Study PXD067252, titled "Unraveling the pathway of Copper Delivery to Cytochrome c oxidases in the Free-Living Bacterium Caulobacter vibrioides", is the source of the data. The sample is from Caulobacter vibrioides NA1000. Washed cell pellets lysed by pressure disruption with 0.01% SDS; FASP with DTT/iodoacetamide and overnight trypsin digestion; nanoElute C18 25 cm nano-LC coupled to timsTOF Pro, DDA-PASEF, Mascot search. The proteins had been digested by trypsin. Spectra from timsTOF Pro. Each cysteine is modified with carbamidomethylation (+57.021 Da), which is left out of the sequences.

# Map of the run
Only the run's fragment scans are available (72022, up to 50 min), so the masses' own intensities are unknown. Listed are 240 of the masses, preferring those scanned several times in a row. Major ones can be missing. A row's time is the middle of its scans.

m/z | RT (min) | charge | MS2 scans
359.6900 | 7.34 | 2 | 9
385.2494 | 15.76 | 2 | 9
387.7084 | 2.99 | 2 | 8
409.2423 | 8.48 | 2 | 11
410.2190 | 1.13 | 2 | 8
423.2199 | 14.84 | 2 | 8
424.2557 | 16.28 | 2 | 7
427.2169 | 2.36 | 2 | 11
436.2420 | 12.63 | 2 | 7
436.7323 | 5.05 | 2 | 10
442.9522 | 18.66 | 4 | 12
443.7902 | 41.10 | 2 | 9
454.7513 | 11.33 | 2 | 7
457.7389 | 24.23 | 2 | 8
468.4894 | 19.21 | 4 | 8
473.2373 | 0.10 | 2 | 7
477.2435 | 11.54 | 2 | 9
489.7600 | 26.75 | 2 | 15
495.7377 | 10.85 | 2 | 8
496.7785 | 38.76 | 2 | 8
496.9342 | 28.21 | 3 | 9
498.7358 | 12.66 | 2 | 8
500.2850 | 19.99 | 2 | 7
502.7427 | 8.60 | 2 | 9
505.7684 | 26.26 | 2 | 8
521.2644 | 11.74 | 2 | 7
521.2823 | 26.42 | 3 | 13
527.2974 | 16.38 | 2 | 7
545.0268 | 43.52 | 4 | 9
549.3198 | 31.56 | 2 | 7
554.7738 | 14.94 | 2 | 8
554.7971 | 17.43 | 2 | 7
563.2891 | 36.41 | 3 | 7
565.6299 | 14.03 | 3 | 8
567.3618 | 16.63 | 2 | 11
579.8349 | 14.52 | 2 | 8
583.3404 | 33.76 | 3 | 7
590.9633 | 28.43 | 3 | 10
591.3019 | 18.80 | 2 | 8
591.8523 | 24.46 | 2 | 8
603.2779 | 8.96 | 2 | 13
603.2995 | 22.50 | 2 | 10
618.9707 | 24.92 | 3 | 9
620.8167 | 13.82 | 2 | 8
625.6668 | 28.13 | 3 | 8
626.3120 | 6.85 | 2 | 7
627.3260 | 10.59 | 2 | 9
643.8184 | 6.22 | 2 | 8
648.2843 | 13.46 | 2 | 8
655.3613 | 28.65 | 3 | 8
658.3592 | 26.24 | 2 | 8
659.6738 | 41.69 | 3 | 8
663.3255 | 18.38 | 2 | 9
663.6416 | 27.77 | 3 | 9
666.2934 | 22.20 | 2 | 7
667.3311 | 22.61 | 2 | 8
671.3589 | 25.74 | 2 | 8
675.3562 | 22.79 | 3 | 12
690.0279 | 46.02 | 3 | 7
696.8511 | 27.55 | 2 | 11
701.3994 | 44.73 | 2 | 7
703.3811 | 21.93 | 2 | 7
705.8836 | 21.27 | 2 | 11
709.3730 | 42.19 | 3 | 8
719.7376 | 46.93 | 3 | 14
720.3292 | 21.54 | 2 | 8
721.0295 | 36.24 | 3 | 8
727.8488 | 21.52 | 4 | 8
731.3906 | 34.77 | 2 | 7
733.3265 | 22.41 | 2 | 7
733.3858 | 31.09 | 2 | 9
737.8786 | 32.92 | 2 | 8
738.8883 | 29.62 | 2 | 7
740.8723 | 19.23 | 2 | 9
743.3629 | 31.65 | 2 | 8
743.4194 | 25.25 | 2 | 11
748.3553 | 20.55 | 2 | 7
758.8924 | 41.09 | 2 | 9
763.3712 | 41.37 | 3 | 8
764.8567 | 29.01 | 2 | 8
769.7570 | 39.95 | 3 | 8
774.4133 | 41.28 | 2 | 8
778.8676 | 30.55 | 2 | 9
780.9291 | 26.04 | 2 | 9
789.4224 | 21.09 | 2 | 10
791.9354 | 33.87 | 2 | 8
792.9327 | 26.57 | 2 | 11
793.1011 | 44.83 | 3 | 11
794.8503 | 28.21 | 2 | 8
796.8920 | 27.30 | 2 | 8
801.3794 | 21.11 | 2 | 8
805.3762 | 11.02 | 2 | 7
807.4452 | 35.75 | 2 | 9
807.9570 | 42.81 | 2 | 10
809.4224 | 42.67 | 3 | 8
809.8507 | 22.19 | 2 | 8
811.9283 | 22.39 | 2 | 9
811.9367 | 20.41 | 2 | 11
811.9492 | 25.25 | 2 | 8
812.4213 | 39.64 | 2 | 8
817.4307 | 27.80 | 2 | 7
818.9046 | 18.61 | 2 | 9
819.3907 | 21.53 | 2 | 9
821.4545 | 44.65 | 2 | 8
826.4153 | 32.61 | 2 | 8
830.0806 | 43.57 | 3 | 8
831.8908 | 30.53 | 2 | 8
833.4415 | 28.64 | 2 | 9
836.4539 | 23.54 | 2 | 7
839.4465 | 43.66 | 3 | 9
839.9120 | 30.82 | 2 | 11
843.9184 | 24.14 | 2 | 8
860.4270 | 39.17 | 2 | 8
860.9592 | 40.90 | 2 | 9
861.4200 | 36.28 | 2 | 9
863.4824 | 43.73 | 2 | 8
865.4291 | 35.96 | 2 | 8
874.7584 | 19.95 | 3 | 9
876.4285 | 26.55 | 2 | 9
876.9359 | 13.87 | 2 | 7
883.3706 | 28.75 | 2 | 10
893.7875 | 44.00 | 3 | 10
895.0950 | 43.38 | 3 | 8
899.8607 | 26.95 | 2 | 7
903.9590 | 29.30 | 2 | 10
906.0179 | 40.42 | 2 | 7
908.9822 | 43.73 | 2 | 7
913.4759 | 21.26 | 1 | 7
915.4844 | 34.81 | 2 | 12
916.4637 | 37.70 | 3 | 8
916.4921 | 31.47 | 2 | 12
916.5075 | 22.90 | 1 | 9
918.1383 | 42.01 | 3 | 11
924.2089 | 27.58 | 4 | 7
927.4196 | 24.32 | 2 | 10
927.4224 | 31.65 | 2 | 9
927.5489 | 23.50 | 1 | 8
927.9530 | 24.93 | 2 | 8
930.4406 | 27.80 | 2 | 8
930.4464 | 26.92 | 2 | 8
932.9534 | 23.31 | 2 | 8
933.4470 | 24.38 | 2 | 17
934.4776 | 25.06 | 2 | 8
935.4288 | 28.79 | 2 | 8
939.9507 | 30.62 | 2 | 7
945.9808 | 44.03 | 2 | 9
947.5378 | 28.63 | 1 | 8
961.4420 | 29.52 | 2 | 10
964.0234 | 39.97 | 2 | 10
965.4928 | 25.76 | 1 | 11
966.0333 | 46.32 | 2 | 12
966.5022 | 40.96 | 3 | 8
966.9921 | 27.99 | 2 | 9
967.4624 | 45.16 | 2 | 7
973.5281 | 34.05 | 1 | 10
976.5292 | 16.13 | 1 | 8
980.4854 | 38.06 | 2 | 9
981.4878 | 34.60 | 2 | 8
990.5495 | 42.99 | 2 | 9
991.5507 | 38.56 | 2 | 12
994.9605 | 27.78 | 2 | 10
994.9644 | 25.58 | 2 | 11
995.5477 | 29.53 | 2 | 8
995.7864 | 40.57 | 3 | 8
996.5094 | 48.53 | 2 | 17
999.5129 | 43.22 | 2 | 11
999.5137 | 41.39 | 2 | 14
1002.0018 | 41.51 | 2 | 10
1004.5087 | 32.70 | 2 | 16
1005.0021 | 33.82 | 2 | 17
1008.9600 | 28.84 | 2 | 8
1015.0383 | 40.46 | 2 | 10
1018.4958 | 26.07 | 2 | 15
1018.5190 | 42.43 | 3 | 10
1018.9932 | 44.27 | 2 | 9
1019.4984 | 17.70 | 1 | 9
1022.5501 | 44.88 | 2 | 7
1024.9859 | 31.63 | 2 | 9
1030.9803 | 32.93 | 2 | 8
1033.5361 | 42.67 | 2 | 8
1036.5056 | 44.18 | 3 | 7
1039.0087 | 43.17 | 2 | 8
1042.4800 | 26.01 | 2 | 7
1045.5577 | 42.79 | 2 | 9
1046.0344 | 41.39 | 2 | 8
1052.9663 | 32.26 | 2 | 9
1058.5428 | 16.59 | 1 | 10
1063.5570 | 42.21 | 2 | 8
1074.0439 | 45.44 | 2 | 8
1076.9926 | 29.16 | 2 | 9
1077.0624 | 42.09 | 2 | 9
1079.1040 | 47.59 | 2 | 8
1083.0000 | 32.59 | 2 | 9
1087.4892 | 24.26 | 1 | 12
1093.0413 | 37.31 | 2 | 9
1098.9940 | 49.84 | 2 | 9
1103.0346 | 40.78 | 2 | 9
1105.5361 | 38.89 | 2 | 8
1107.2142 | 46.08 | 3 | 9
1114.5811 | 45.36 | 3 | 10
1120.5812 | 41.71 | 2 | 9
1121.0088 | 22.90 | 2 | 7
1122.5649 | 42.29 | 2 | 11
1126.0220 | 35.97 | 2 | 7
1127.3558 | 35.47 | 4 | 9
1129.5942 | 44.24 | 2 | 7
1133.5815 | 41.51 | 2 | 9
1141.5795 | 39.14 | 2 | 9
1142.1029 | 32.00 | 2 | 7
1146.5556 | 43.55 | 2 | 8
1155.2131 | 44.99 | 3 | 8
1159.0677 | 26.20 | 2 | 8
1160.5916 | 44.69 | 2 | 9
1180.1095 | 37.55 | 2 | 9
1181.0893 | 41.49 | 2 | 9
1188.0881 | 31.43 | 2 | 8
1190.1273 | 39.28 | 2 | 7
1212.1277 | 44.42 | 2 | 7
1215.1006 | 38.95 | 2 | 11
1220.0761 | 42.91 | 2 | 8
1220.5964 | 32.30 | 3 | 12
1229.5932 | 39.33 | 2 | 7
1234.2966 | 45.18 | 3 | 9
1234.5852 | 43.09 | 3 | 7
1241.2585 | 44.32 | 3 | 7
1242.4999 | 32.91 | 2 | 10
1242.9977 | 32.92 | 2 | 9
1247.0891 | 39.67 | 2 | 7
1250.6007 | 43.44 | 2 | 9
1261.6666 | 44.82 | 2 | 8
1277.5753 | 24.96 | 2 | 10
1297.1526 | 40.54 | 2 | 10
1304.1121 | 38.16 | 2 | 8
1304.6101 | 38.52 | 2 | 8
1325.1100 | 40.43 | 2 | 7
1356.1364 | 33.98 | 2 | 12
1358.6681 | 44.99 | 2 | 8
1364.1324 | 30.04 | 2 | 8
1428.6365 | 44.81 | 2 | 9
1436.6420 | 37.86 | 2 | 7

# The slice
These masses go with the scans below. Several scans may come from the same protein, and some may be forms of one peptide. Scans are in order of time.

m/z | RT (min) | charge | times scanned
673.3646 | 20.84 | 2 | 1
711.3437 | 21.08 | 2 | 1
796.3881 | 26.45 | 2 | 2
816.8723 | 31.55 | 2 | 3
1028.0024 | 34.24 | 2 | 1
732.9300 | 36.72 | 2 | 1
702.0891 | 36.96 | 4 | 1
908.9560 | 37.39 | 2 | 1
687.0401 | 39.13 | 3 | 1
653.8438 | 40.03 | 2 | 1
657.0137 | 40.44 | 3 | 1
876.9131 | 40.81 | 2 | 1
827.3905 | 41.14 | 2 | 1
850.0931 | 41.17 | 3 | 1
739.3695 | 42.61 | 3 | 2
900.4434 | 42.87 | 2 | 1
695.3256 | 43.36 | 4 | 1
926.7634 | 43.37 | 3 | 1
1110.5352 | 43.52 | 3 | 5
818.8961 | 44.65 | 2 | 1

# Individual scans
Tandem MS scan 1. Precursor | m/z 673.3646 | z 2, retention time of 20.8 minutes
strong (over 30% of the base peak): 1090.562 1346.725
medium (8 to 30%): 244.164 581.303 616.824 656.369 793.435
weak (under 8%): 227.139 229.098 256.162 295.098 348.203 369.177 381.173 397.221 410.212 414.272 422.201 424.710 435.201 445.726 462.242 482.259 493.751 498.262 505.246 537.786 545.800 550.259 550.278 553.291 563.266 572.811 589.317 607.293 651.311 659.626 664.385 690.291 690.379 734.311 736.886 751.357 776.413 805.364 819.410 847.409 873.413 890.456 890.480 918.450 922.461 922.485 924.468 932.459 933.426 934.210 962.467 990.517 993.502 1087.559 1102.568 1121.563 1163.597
Shortlist:
* LAAPAEHGGQGLPK, probability 99%
Protein: 3-methylmercaptopropionyl-CoA dehydrogenase (CCNA_03504, A0A0H3CCF5)
Peaks accounted for: y2 (244.164); y4 (414.272); y7 (656.369); y8 (793.435); y8++ (397.221); y9 (922.485); y10 (993.502); y11 (1090.562); y12++ (581.303); y13++ (616.824); b3 (256.162); b6 (553.291); b10 (932.459); b12 (1102.568); y2-NH3 (227.139); y8-NH3 (776.413); int. APAE (369.177); int. PAEH (435.201)

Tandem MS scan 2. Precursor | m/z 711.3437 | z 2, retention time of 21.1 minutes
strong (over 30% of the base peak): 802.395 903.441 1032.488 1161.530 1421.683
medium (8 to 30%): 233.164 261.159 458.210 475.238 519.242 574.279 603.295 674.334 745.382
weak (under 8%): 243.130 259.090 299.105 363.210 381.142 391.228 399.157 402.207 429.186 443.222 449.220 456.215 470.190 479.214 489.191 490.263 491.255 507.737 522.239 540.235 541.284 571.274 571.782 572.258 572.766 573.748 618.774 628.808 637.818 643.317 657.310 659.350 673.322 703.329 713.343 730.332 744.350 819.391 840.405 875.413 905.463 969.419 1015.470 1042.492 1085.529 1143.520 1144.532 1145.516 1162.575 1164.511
Shortlist:
* FIEETGAAQHYR, probability 99%
Protein: 3-methylmercaptopropionyl-CoA dehydrogenase (CCNA_03504, A0A0H3CCF5)
Peaks accounted for: y3 (475.238); y4 (603.295); y5 (674.334); y6 (745.382); y7 (802.395); y8 (903.441); y9 (1032.488); y10 (1161.530); y11++ (637.818); b2 (261.159); b4 (519.242); b8 (819.391); y3-NH3 (458.210); y5-NH3 (657.310); y8-H2O++ (443.222); y9-NH3 (1015.470); y9-H2O++ (507.737); y10-H2O (1143.520); y10-H2O++ (572.258); y10-NH3++ (572.766); y11-H2O++ (628.808); b7-H2O (730.332); a2 (233.164); precursor (1421.683); int. EE (259.090); int. QHY (429.186); y10-H2O isotope (1144.532)

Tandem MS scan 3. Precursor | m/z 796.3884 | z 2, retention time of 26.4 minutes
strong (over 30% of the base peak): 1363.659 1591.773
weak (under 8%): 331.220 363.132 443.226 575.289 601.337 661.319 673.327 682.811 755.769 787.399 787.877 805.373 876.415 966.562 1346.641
Shortlist:
* IDPNYLATEEDRR, probability 90%
Protein: GMC family oxidoreductase (CCNA_01337, A0A0H3C713)
Peaks accounted for: y2 (331.220); y4 (575.289); y6 (805.373); y7 (876.415); y11 (1363.659); b7 (787.399); y11-NH3 (1346.641); y11-H2O++ (673.327); precursor-NH3++ (787.877); precursor (1591.773)

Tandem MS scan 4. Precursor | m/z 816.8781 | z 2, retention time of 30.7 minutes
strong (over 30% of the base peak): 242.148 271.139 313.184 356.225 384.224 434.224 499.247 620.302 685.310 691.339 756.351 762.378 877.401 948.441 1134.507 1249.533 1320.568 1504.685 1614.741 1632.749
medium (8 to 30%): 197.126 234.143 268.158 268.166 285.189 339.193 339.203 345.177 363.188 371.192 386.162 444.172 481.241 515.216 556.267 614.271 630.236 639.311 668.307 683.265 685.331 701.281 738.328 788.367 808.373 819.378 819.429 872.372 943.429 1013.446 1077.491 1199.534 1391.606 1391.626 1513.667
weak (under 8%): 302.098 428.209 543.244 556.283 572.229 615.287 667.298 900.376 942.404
Shortlist:
* GALAADGEADAAWAESK, probability 99%
Protein: 3-methylmercaptopropionyl-CoA dehydrogenase (CCNA_03504, A0A0H3CCF5)
Peaks accounted for: y2 (234.143); y3 (363.188); y4 (434.224); y5 (620.302); y6 (691.339); y7 (762.378); y8 (877.401); y9 (948.441); y10 (1077.491); y11 (1134.507); y12 (1249.533); y13 (1320.568); y14 (1391.606); y15 (1504.685); y16++ (788.367); b3 (242.148); b4 (313.184); b5 (384.224); b6 (499.247); b7 (556.267); b8 (685.310); b9 (756.351); b11 (942.404); b12 (1013.446); b13 (1199.534); y3-H2O (345.177); b6-H2O (481.241); b8-H2O (667.298); b9-H2O (738.328); a4 (285.189); precursor-NH3++ (808.373); precursor (1632.749); int. DGE (302.098); int. LAAD (371.192)

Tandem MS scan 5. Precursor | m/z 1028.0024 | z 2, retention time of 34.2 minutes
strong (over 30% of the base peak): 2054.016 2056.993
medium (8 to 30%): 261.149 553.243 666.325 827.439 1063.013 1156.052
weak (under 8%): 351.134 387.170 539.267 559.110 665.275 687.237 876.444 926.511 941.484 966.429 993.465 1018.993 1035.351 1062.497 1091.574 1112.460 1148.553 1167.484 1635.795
Shortlist:
* AAYNFVDNAYVPGPDTGKR, probability 90%
Protein: Pectate lyase (CCNA_03254, A0A0H3CB70)
Peaks accounted for: y8 (827.439); y9 (926.511); y15 (1635.795); b6 (666.325); b9 (966.429); b10-NH3 (1112.460); precursor-H2O++ (1018.993)

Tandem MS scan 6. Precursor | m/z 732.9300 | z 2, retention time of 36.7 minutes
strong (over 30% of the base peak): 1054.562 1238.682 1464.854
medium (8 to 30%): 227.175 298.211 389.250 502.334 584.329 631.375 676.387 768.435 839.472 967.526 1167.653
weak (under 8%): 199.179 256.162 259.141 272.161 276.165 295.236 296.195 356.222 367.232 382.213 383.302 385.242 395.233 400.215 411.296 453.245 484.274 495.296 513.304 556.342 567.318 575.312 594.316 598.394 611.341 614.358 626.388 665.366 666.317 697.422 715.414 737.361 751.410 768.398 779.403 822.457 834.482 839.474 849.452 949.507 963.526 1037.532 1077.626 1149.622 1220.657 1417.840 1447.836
Shortlist:
* ILALSQAHELLTR, probability 99%
Protein: histidine kinase (CCNA_00665, A0A0H3C5B0)
Peaks accounted for: y2 (276.165); y3 (389.250); y4 (502.334); y5 (631.375); y6 (768.435); y7 (839.474); y8 (967.526); y8++ (484.274); y9 (1054.562); y10 (1167.653); y10++ (584.329); y11 (1238.682); y12++ (676.387); b2 (227.175); b3 (298.211); b4 (411.296); b6 (626.388); b7 (697.422); b8 (834.482); b9 (963.526); y2-NH3 (259.141); y6-NH3 (751.410); y9-NH3 (1037.532); a2 (199.179); a4 (383.302); a6 (598.394); precursor (1464.854); int. ALS (272.161); int. LALS (385.242)

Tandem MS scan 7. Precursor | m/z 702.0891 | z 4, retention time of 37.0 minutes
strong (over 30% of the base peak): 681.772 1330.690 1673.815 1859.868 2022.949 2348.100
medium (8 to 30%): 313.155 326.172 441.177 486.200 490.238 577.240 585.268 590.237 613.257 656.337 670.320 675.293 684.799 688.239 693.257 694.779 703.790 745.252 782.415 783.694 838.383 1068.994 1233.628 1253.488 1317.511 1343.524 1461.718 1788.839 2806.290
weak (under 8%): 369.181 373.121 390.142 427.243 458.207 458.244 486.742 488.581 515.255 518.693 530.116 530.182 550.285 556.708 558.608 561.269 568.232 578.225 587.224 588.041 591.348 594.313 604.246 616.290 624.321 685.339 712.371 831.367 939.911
Shortlist:
* VVVCPDIYADPDMPHDAYRPTFVK, probability 90%
Protein: histidine kinase (CCNA_00665, A0A0H3C5B0)
Peaks accounted for: y5 (591.348); y10 (1233.628); y11 (1330.690); y12 (1461.718); y14 (1673.815); y14+++ (558.608); y15 (1788.839); y16 (1859.868); y17 (2022.949); y20 (2348.100); b4 (458.244); b6 (670.320); int. PDI (326.172); int. PDMP (441.177); int. CPDI (486.200)

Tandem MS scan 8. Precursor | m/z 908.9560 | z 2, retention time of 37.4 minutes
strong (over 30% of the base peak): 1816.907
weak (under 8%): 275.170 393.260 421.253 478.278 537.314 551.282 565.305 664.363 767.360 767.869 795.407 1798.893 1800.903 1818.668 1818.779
Shortlist:
* LGIHGSPTCVMLFEGAK, probability 90%
Protein: 3-methylmercaptopropionyl-CoA dehydrogenase (CCNA_03504, A0A0H3CCF5)
Peaks accounted for: y3 (275.170); y5 (551.282); y6 (664.363); y7 (795.407); y14++ (767.360); b4 (421.253); b5 (478.278); b6 (565.305); a4 (393.260); a6 (537.314); precursor (1816.907)

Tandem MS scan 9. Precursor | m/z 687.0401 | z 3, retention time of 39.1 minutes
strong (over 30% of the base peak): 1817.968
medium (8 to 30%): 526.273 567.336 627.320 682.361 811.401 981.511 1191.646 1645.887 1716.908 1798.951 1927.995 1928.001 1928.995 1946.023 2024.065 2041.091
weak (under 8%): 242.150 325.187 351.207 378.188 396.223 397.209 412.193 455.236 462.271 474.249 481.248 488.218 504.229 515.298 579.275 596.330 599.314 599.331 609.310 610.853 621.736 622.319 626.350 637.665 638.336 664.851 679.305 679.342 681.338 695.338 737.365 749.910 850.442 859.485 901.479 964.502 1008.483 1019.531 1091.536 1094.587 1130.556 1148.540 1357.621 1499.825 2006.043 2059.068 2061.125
Shortlist:
* LQTAFGLHPLAVEDALHAR, probability 99%
Protein: Magnesium and cobalt transport protein CorA (CCNA_03285, A0A0H3CBZ0)
Peaks accounted for: y5 (567.336); y6 (682.361); y7 (811.401); y9 (981.511); y10 (1094.587); y11 (1191.646); y11++ (596.330); y12++ (664.851); y14++ (749.910); y15 (1645.887); y16 (1716.908); y17 (1817.968); y18 (1946.023); b2 (242.150); y18-H2O (1928.001); y18-NH3 (1928.995); b3-H2O (325.187); b4-H2O (396.223); b4-NH3 (397.209); int. FGLH (455.236)

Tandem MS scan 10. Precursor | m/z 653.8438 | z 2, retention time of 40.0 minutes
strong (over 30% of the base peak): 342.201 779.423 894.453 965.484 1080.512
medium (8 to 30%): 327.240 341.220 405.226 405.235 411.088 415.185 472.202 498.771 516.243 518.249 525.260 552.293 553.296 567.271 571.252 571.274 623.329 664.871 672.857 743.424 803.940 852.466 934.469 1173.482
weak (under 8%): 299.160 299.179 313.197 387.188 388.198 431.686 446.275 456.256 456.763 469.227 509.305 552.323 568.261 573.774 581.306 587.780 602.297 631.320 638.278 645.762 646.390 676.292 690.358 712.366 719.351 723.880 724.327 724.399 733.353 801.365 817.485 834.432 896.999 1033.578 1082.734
Shortlist:
* ILDADGVAFVMR, probability 99%
Protein: histidine kinase (CCNA_00665, A0A0H3C5B0)
Peaks accounted for: y3 (405.226); y4 (552.293); y5 (623.329); y7 (779.423); y8 (894.453); y9 (965.484); y10 (1080.512); b3 (342.201); y3-NH3 (388.198); b6-H2O (567.271)

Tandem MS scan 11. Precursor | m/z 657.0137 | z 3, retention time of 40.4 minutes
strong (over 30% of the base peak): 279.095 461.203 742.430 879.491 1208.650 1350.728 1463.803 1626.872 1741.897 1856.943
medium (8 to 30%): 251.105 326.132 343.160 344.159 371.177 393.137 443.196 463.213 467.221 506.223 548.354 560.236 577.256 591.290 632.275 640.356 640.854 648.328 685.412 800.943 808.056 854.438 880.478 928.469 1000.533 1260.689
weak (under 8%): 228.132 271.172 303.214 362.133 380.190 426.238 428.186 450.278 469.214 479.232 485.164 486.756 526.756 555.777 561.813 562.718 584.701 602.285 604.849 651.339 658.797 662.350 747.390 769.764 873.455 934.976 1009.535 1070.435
Shortlist:
* LNDYLAASLEHGHFLLR, probability 99%
Protein: histidine kinase (CCNA_00665, A0A0H3C5B0)
Peaks accounted for: y4 (548.354); y5 (685.412); y6 (742.430); y7 (879.491); y10 (1208.650); y12 (1350.728); y13 (1463.803); y14 (1626.872); y15 (1741.897); y16++ (928.469); b2 (228.132); b3 (343.160); b4 (506.223); y2-NH3 (271.172); b3-NH3 (326.132); b5-NH3 (602.285); precursor-NH3+++ (651.339); int. DY (279.095); int. LEH (380.190); int. NDY (393.137); int. SLEH (467.221)

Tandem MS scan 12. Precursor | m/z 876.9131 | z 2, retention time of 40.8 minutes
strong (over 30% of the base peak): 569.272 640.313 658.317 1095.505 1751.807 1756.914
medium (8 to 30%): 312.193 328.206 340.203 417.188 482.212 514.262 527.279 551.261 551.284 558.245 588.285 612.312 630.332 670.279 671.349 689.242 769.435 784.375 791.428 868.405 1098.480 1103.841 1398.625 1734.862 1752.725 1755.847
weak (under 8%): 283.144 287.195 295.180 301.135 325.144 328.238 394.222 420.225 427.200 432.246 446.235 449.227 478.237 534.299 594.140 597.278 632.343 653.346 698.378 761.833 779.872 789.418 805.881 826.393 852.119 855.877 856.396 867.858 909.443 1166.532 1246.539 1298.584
Shortlist:
* SGPLTMAPSQLGMFCR, probability 90%
Protein: GMC family oxidoreductase (CCNA_01337, A0A0H3C713)
Peaks accounted for: y3 (482.212); y5 (670.279); y9 (1095.505); y10 (1166.532); y12 (1398.625); b7 (658.317); b6-H2O (569.272); b7-H2O (640.313); precursor-NH3++ (868.405); int. PLTMA (514.262)

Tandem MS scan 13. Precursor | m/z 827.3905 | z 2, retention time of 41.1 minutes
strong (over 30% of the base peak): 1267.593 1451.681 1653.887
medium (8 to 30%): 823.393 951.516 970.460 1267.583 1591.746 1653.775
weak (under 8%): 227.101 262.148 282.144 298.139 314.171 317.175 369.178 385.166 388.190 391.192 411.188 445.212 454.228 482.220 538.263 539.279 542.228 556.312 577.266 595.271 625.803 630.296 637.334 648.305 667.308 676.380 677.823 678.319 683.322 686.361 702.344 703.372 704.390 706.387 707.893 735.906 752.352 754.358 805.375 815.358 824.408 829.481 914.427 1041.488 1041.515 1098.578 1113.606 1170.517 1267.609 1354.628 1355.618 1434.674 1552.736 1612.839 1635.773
Shortlist:
* TTPSPEAFADVFESR, probability 99%
Protein: histidine kinase (CCNA_00665, A0A0H3C5B0)
Peaks accounted for: y2 (262.148); y3 (391.192); y4 (538.263); y5 (637.334); y6 (752.352); y7 (823.393); y8 (970.460); y9 (1041.488); y11 (1267.593); y12 (1354.628); y12++ (677.823); y13 (1451.681); y14 (1552.736); y7-H2O (805.375); y10-NH3++ (577.266); y13-NH3 (1434.674); b3-H2O (282.144); b4-H2O (369.178); b6-H2O (595.271); precursor (1653.775); int. PE (227.101); int. PEA (298.139); int. PSPE (411.188); y12++ isotope (678.319)

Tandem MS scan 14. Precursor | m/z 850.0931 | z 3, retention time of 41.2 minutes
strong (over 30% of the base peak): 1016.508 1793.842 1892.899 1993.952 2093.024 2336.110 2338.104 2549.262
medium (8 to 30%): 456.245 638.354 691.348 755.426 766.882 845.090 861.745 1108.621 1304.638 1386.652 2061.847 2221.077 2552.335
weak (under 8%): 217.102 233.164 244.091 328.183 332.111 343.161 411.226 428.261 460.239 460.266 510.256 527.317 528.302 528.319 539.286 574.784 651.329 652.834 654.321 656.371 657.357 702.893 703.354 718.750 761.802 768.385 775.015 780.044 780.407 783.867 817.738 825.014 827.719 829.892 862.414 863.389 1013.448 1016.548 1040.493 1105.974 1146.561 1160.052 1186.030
Shortlist:
* VIDASAMPTITSGNTNAPTVM[Oxidation]IAEK, probability 55%
Protein: GMC family oxidoreductase (CCNA_01337, A0A0H3C713), if the peptide is right
Peaks accounted for: y12 (1304.638); y12++ (652.834); y22 (2221.077); y23 (2336.110); b3 (328.183); y23-NH3++ (1160.052); b6-H2O (539.286)

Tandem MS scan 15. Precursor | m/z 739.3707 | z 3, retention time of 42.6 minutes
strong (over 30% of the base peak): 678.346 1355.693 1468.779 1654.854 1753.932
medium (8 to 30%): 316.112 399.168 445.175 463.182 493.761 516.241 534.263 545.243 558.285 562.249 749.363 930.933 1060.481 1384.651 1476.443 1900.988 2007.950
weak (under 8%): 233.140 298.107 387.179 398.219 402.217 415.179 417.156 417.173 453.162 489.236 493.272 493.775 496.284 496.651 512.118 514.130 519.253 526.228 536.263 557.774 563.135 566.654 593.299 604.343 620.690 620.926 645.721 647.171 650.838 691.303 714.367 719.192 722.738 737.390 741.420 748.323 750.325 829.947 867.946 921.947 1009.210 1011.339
Shortlist:
* EGEFVWIGLAEPDEAELRR, probability 90%
Protein: Magnesium and cobalt transport protein CorA (CCNA_03285, A0A0H3CBZ0)
Peaks accounted for: y9++ (557.774); y10++ (593.299); y12 (1355.693); y12++ (678.346); y13 (1468.779); y14 (1654.854); y15 (1753.932); y16 (1900.988); b3 (316.112); b4 (463.182); b5 (562.249); b6 (748.323); b3-H2O (298.107); b4-H2O (445.175)

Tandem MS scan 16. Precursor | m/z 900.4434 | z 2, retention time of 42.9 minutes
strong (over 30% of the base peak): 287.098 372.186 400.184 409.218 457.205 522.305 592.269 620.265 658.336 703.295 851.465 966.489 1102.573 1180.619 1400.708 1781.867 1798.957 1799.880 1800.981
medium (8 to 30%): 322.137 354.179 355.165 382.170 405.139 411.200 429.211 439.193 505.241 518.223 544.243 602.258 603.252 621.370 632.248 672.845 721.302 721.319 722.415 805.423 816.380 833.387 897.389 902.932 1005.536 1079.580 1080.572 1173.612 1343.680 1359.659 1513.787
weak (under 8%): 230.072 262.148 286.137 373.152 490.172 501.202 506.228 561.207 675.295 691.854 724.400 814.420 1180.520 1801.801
Shortlist:
* DGGGLGYTIDETVIFSR, probability 99%
Protein: Uncharacterized protein (CCNA_00877, A0A0H3C4U2)
Peaks accounted for: y2 (262.148); y3 (409.218); y4 (522.305); y5 (621.370); y6 (722.415); y7 (851.465); y8 (966.489); y9 (1079.580); y10 (1180.619); y11 (1343.680); y12 (1400.708); y13 (1513.787); y15++ (814.420); b4 (287.098); b5 (400.184); b6 (457.205); b7 (620.265); b8 (721.319); y12-H2O++ (691.854); y15-H2O++ (805.423); b5-H2O (382.170); b6-H2O (439.193); b7-H2O (602.258); b8-H2O (703.295); b9-H2O (816.380); a5 (372.186); a6 (429.211); a7 (592.269); precursor (1799.880); int. GYT (322.137)

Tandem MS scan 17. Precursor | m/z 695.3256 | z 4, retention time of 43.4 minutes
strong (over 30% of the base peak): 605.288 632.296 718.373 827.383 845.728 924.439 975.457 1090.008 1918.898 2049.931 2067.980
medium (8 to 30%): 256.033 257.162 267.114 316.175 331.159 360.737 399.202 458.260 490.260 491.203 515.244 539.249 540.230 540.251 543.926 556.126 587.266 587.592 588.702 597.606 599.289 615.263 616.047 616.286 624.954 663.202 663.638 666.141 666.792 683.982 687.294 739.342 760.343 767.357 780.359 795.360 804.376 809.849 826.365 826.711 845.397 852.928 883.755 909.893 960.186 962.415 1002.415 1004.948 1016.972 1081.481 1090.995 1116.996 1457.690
Shortlist:
* MLGPMAQMAGALEHHDLPCIDSEVR, probability 90%
Protein: Magnesium and cobalt transport protein CorA (CCNA_03285, A0A0H3CBZ0)
Peaks accounted for: y4 (490.260); y5 (605.288); y6 (718.373); y8 (975.457); y12++ (739.342); y16++ (924.439); y17 (1918.898); y18 (2049.931); y18+++ (683.982); y23+++ (845.397); b4 (399.202); y2-NH3 (257.162); y13-NH3++ (795.360); y18-NH3++ (1016.972)

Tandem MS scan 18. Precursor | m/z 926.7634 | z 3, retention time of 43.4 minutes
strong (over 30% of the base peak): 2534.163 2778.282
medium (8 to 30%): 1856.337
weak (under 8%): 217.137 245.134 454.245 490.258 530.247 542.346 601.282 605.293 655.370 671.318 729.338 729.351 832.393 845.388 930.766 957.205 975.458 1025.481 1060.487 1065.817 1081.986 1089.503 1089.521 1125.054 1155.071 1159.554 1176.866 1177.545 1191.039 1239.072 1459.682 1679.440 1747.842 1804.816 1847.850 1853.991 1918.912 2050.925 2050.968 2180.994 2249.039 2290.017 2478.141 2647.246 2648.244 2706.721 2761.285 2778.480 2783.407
The same neutral mass as scan 17, at another charge and at about the same time. The peaks in common include that scan's y4, y5, y8, y17 and y23+++.
Shortlist:
* MLGPMAQMAGALEHHDLPCIDSEVR, probability 90%
Protein: Magnesium and cobalt transport protein CorA (CCNA_03285, A0A0H3CBZ0)
Peaks accounted for: y4 (490.258); y5 (605.293); y8 (975.458); y16 (1847.850); y17 (1918.912); y18++ (1025.481); y19++ (1089.503); y20 (2249.039); y22++ (1239.072); y23 (2534.163); y23+++ (845.388); y24 (2647.246); b2 (245.134); b5 (530.247); b6 (601.282); b7 (729.338); y12-H2O (1459.682); a2 (217.137); precursor (2778.282)

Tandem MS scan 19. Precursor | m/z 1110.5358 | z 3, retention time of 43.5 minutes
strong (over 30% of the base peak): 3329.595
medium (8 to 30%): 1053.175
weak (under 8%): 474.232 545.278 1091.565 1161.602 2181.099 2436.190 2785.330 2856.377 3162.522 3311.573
Shortlist:
* TAPGFADAYQQFAQGGWTSLAAPAEHGGQGLPK, probability 60%
Protein: 3-methylmercaptopropionyl-CoA dehydrogenase (CCNA_03504, A0A0H3CCF5), if the peptide is right
Peaks accounted for: y12 (1161.602); y24 (2436.190); y27 (2785.330); y28 (2856.377); y31+++ (1053.175); b5 (474.232); b6 (545.278); precursor (3329.595)

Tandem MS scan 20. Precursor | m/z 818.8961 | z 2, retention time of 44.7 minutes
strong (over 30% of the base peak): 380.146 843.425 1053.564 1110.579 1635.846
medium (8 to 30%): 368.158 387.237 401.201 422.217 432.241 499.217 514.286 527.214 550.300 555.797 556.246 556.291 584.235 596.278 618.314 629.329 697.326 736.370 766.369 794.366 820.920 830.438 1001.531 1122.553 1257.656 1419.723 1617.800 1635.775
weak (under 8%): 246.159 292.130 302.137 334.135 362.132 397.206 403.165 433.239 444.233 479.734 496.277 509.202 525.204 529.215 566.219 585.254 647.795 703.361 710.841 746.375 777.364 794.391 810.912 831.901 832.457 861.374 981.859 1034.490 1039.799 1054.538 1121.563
Shortlist:
* SEYFGPLPQWWAR, probability 99%
Protein: Uncharacterized protein (CCNA_00877, A0A0H3C4U2)
Peaks accounted for: y2 (246.159); y3 (432.241); y4 (618.314); y5 (746.375); y6 (843.425); y6++ (422.217); y8 (1053.564); y9 (1110.579); y9++ (555.797); y10 (1257.656); y10++ (629.329); b3 (380.146); b4 (527.214); b5 (584.235); b7 (794.366); y12-H2O++ (766.369); b3-H2O (362.132); b4-H2O (509.202); b5-H2O (566.219); a4 (499.217); int. YFG (368.158)

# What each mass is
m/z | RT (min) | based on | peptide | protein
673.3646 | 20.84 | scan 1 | LAAPAEHGGQGLPK | 3-methylmercaptopropionyl-CoA dehydrogenase (A0A0H3CCF5)
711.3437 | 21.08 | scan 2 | FIEETGAAQHYR | 3-methylmercaptopropionyl-CoA dehydrogenase (A0A0H3CCF5)
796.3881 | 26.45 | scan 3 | IDPNYLATEEDRR | GMC family oxidoreductase (A0A0H3C713)
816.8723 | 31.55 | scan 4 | GALAADGEADAAWAESK | 3-methylmercaptopropionyl-CoA dehydrogenase (A0A0H3CCF5)
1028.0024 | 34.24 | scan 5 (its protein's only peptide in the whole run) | AAYNFVDNAYVPGPDTGKR | Pectate lyase (A0A0H3CB70) (rests on one peptide)
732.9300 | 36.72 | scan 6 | ILALSQAHELLTR | histidine kinase (A0A0H3C5B0)
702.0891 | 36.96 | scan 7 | VVVCPDIYADPDMPHDAYRPTFVK | histidine kinase (A0A0H3C5B0)
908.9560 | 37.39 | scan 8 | LGIHGSPTCVMLFEGAK | 3-methylmercaptopropionyl-CoA dehydrogenase (A0A0H3CCF5)
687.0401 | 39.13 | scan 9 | LQTAFGLHPLAVEDALHAR | Magnesium and cobalt transport protein CorA (A0A0H3CBZ0)
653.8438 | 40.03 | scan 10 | ILDADGVAFVMR | histidine kinase (A0A0H3C5B0)
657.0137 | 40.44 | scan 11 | LNDYLAASLEHGHFLLR | histidine kinase (A0A0H3C5B0)
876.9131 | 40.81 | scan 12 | SGPLTMAPSQLGMFCR | GMC family oxidoreductase (A0A0H3C713)
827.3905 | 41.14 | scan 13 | TTPSPEAFADVFESR | histidine kinase (A0A0H3C5B0)
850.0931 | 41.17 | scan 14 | VIDASAMPTITSGNTNAPTVM[Oxidation]IAEK (uncertain) | GMC family oxidoreductase (A0A0H3C713), if the peptide is right
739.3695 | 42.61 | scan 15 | EGEFVWIGLAEPDEAELRR | Magnesium and cobalt transport protein CorA (A0A0H3CBZ0)
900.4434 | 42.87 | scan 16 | DGGGLGYTIDETVIFSR | Uncharacterized protein (A0A0H3C4U2)
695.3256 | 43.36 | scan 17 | MLGPMAQMAGALEHHDLPCIDSEVR | Magnesium and cobalt transport protein CorA (A0A0H3CBZ0)
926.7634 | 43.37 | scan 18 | MLGPMAQMAGALEHHDLPCIDSEVR | Magnesium and cobalt transport protein CorA (A0A0H3CBZ0)
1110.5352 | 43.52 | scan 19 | TAPGFADAYQQFAQGGWTSLAAPAEHGGQGLPK (uncertain) | 3-methylmercaptopropionyl-CoA dehydrogenase (A0A0H3CCF5), if the peptide is right
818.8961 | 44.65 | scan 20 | SEYFGPLPQWWAR | Uncharacterized protein (A0A0H3C4U2)

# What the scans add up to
- Scans 1, 2, 4 and 8: 4 peptides of 3-methylmercaptopropionyl-CoA dehydrogenase (CCNA_03504, A0A0H3CCF5). These scans cover residues 108-121, 272-288, 431-442 and 548-564 of its 603 residues. Scan 19 may belong here too.
- Scans 3 and 12: 2 peptides of GMC family oxidoreductase (CCNA_01337, A0A0H3C713). These scans cover residues 337-352 and 412-424 of its 540 residues. Scan 14 may belong here too.
- Scans 6, 7, 10, 11 and 13: 5 peptides of histidine kinase (CCNA_00665, A0A0H3C5B0). These scans cover residues 47-58, 96-119, 169-185 and 208-235 of its 381 residues.
- Scans 9, 15, 17 and 18: 3 peptides of Magnesium and cobalt transport protein CorA (CCNA_03285, A0A0H3CBZ0). These scans cover residues 30-67 and 195-219 of its 322 residues.
- Scans 16 and 20: 2 peptides of Uncharacterized protein (CCNA_00877, A0A0H3C4U2). These scans cover residues 43-59 and 154-166 of its 202 residues.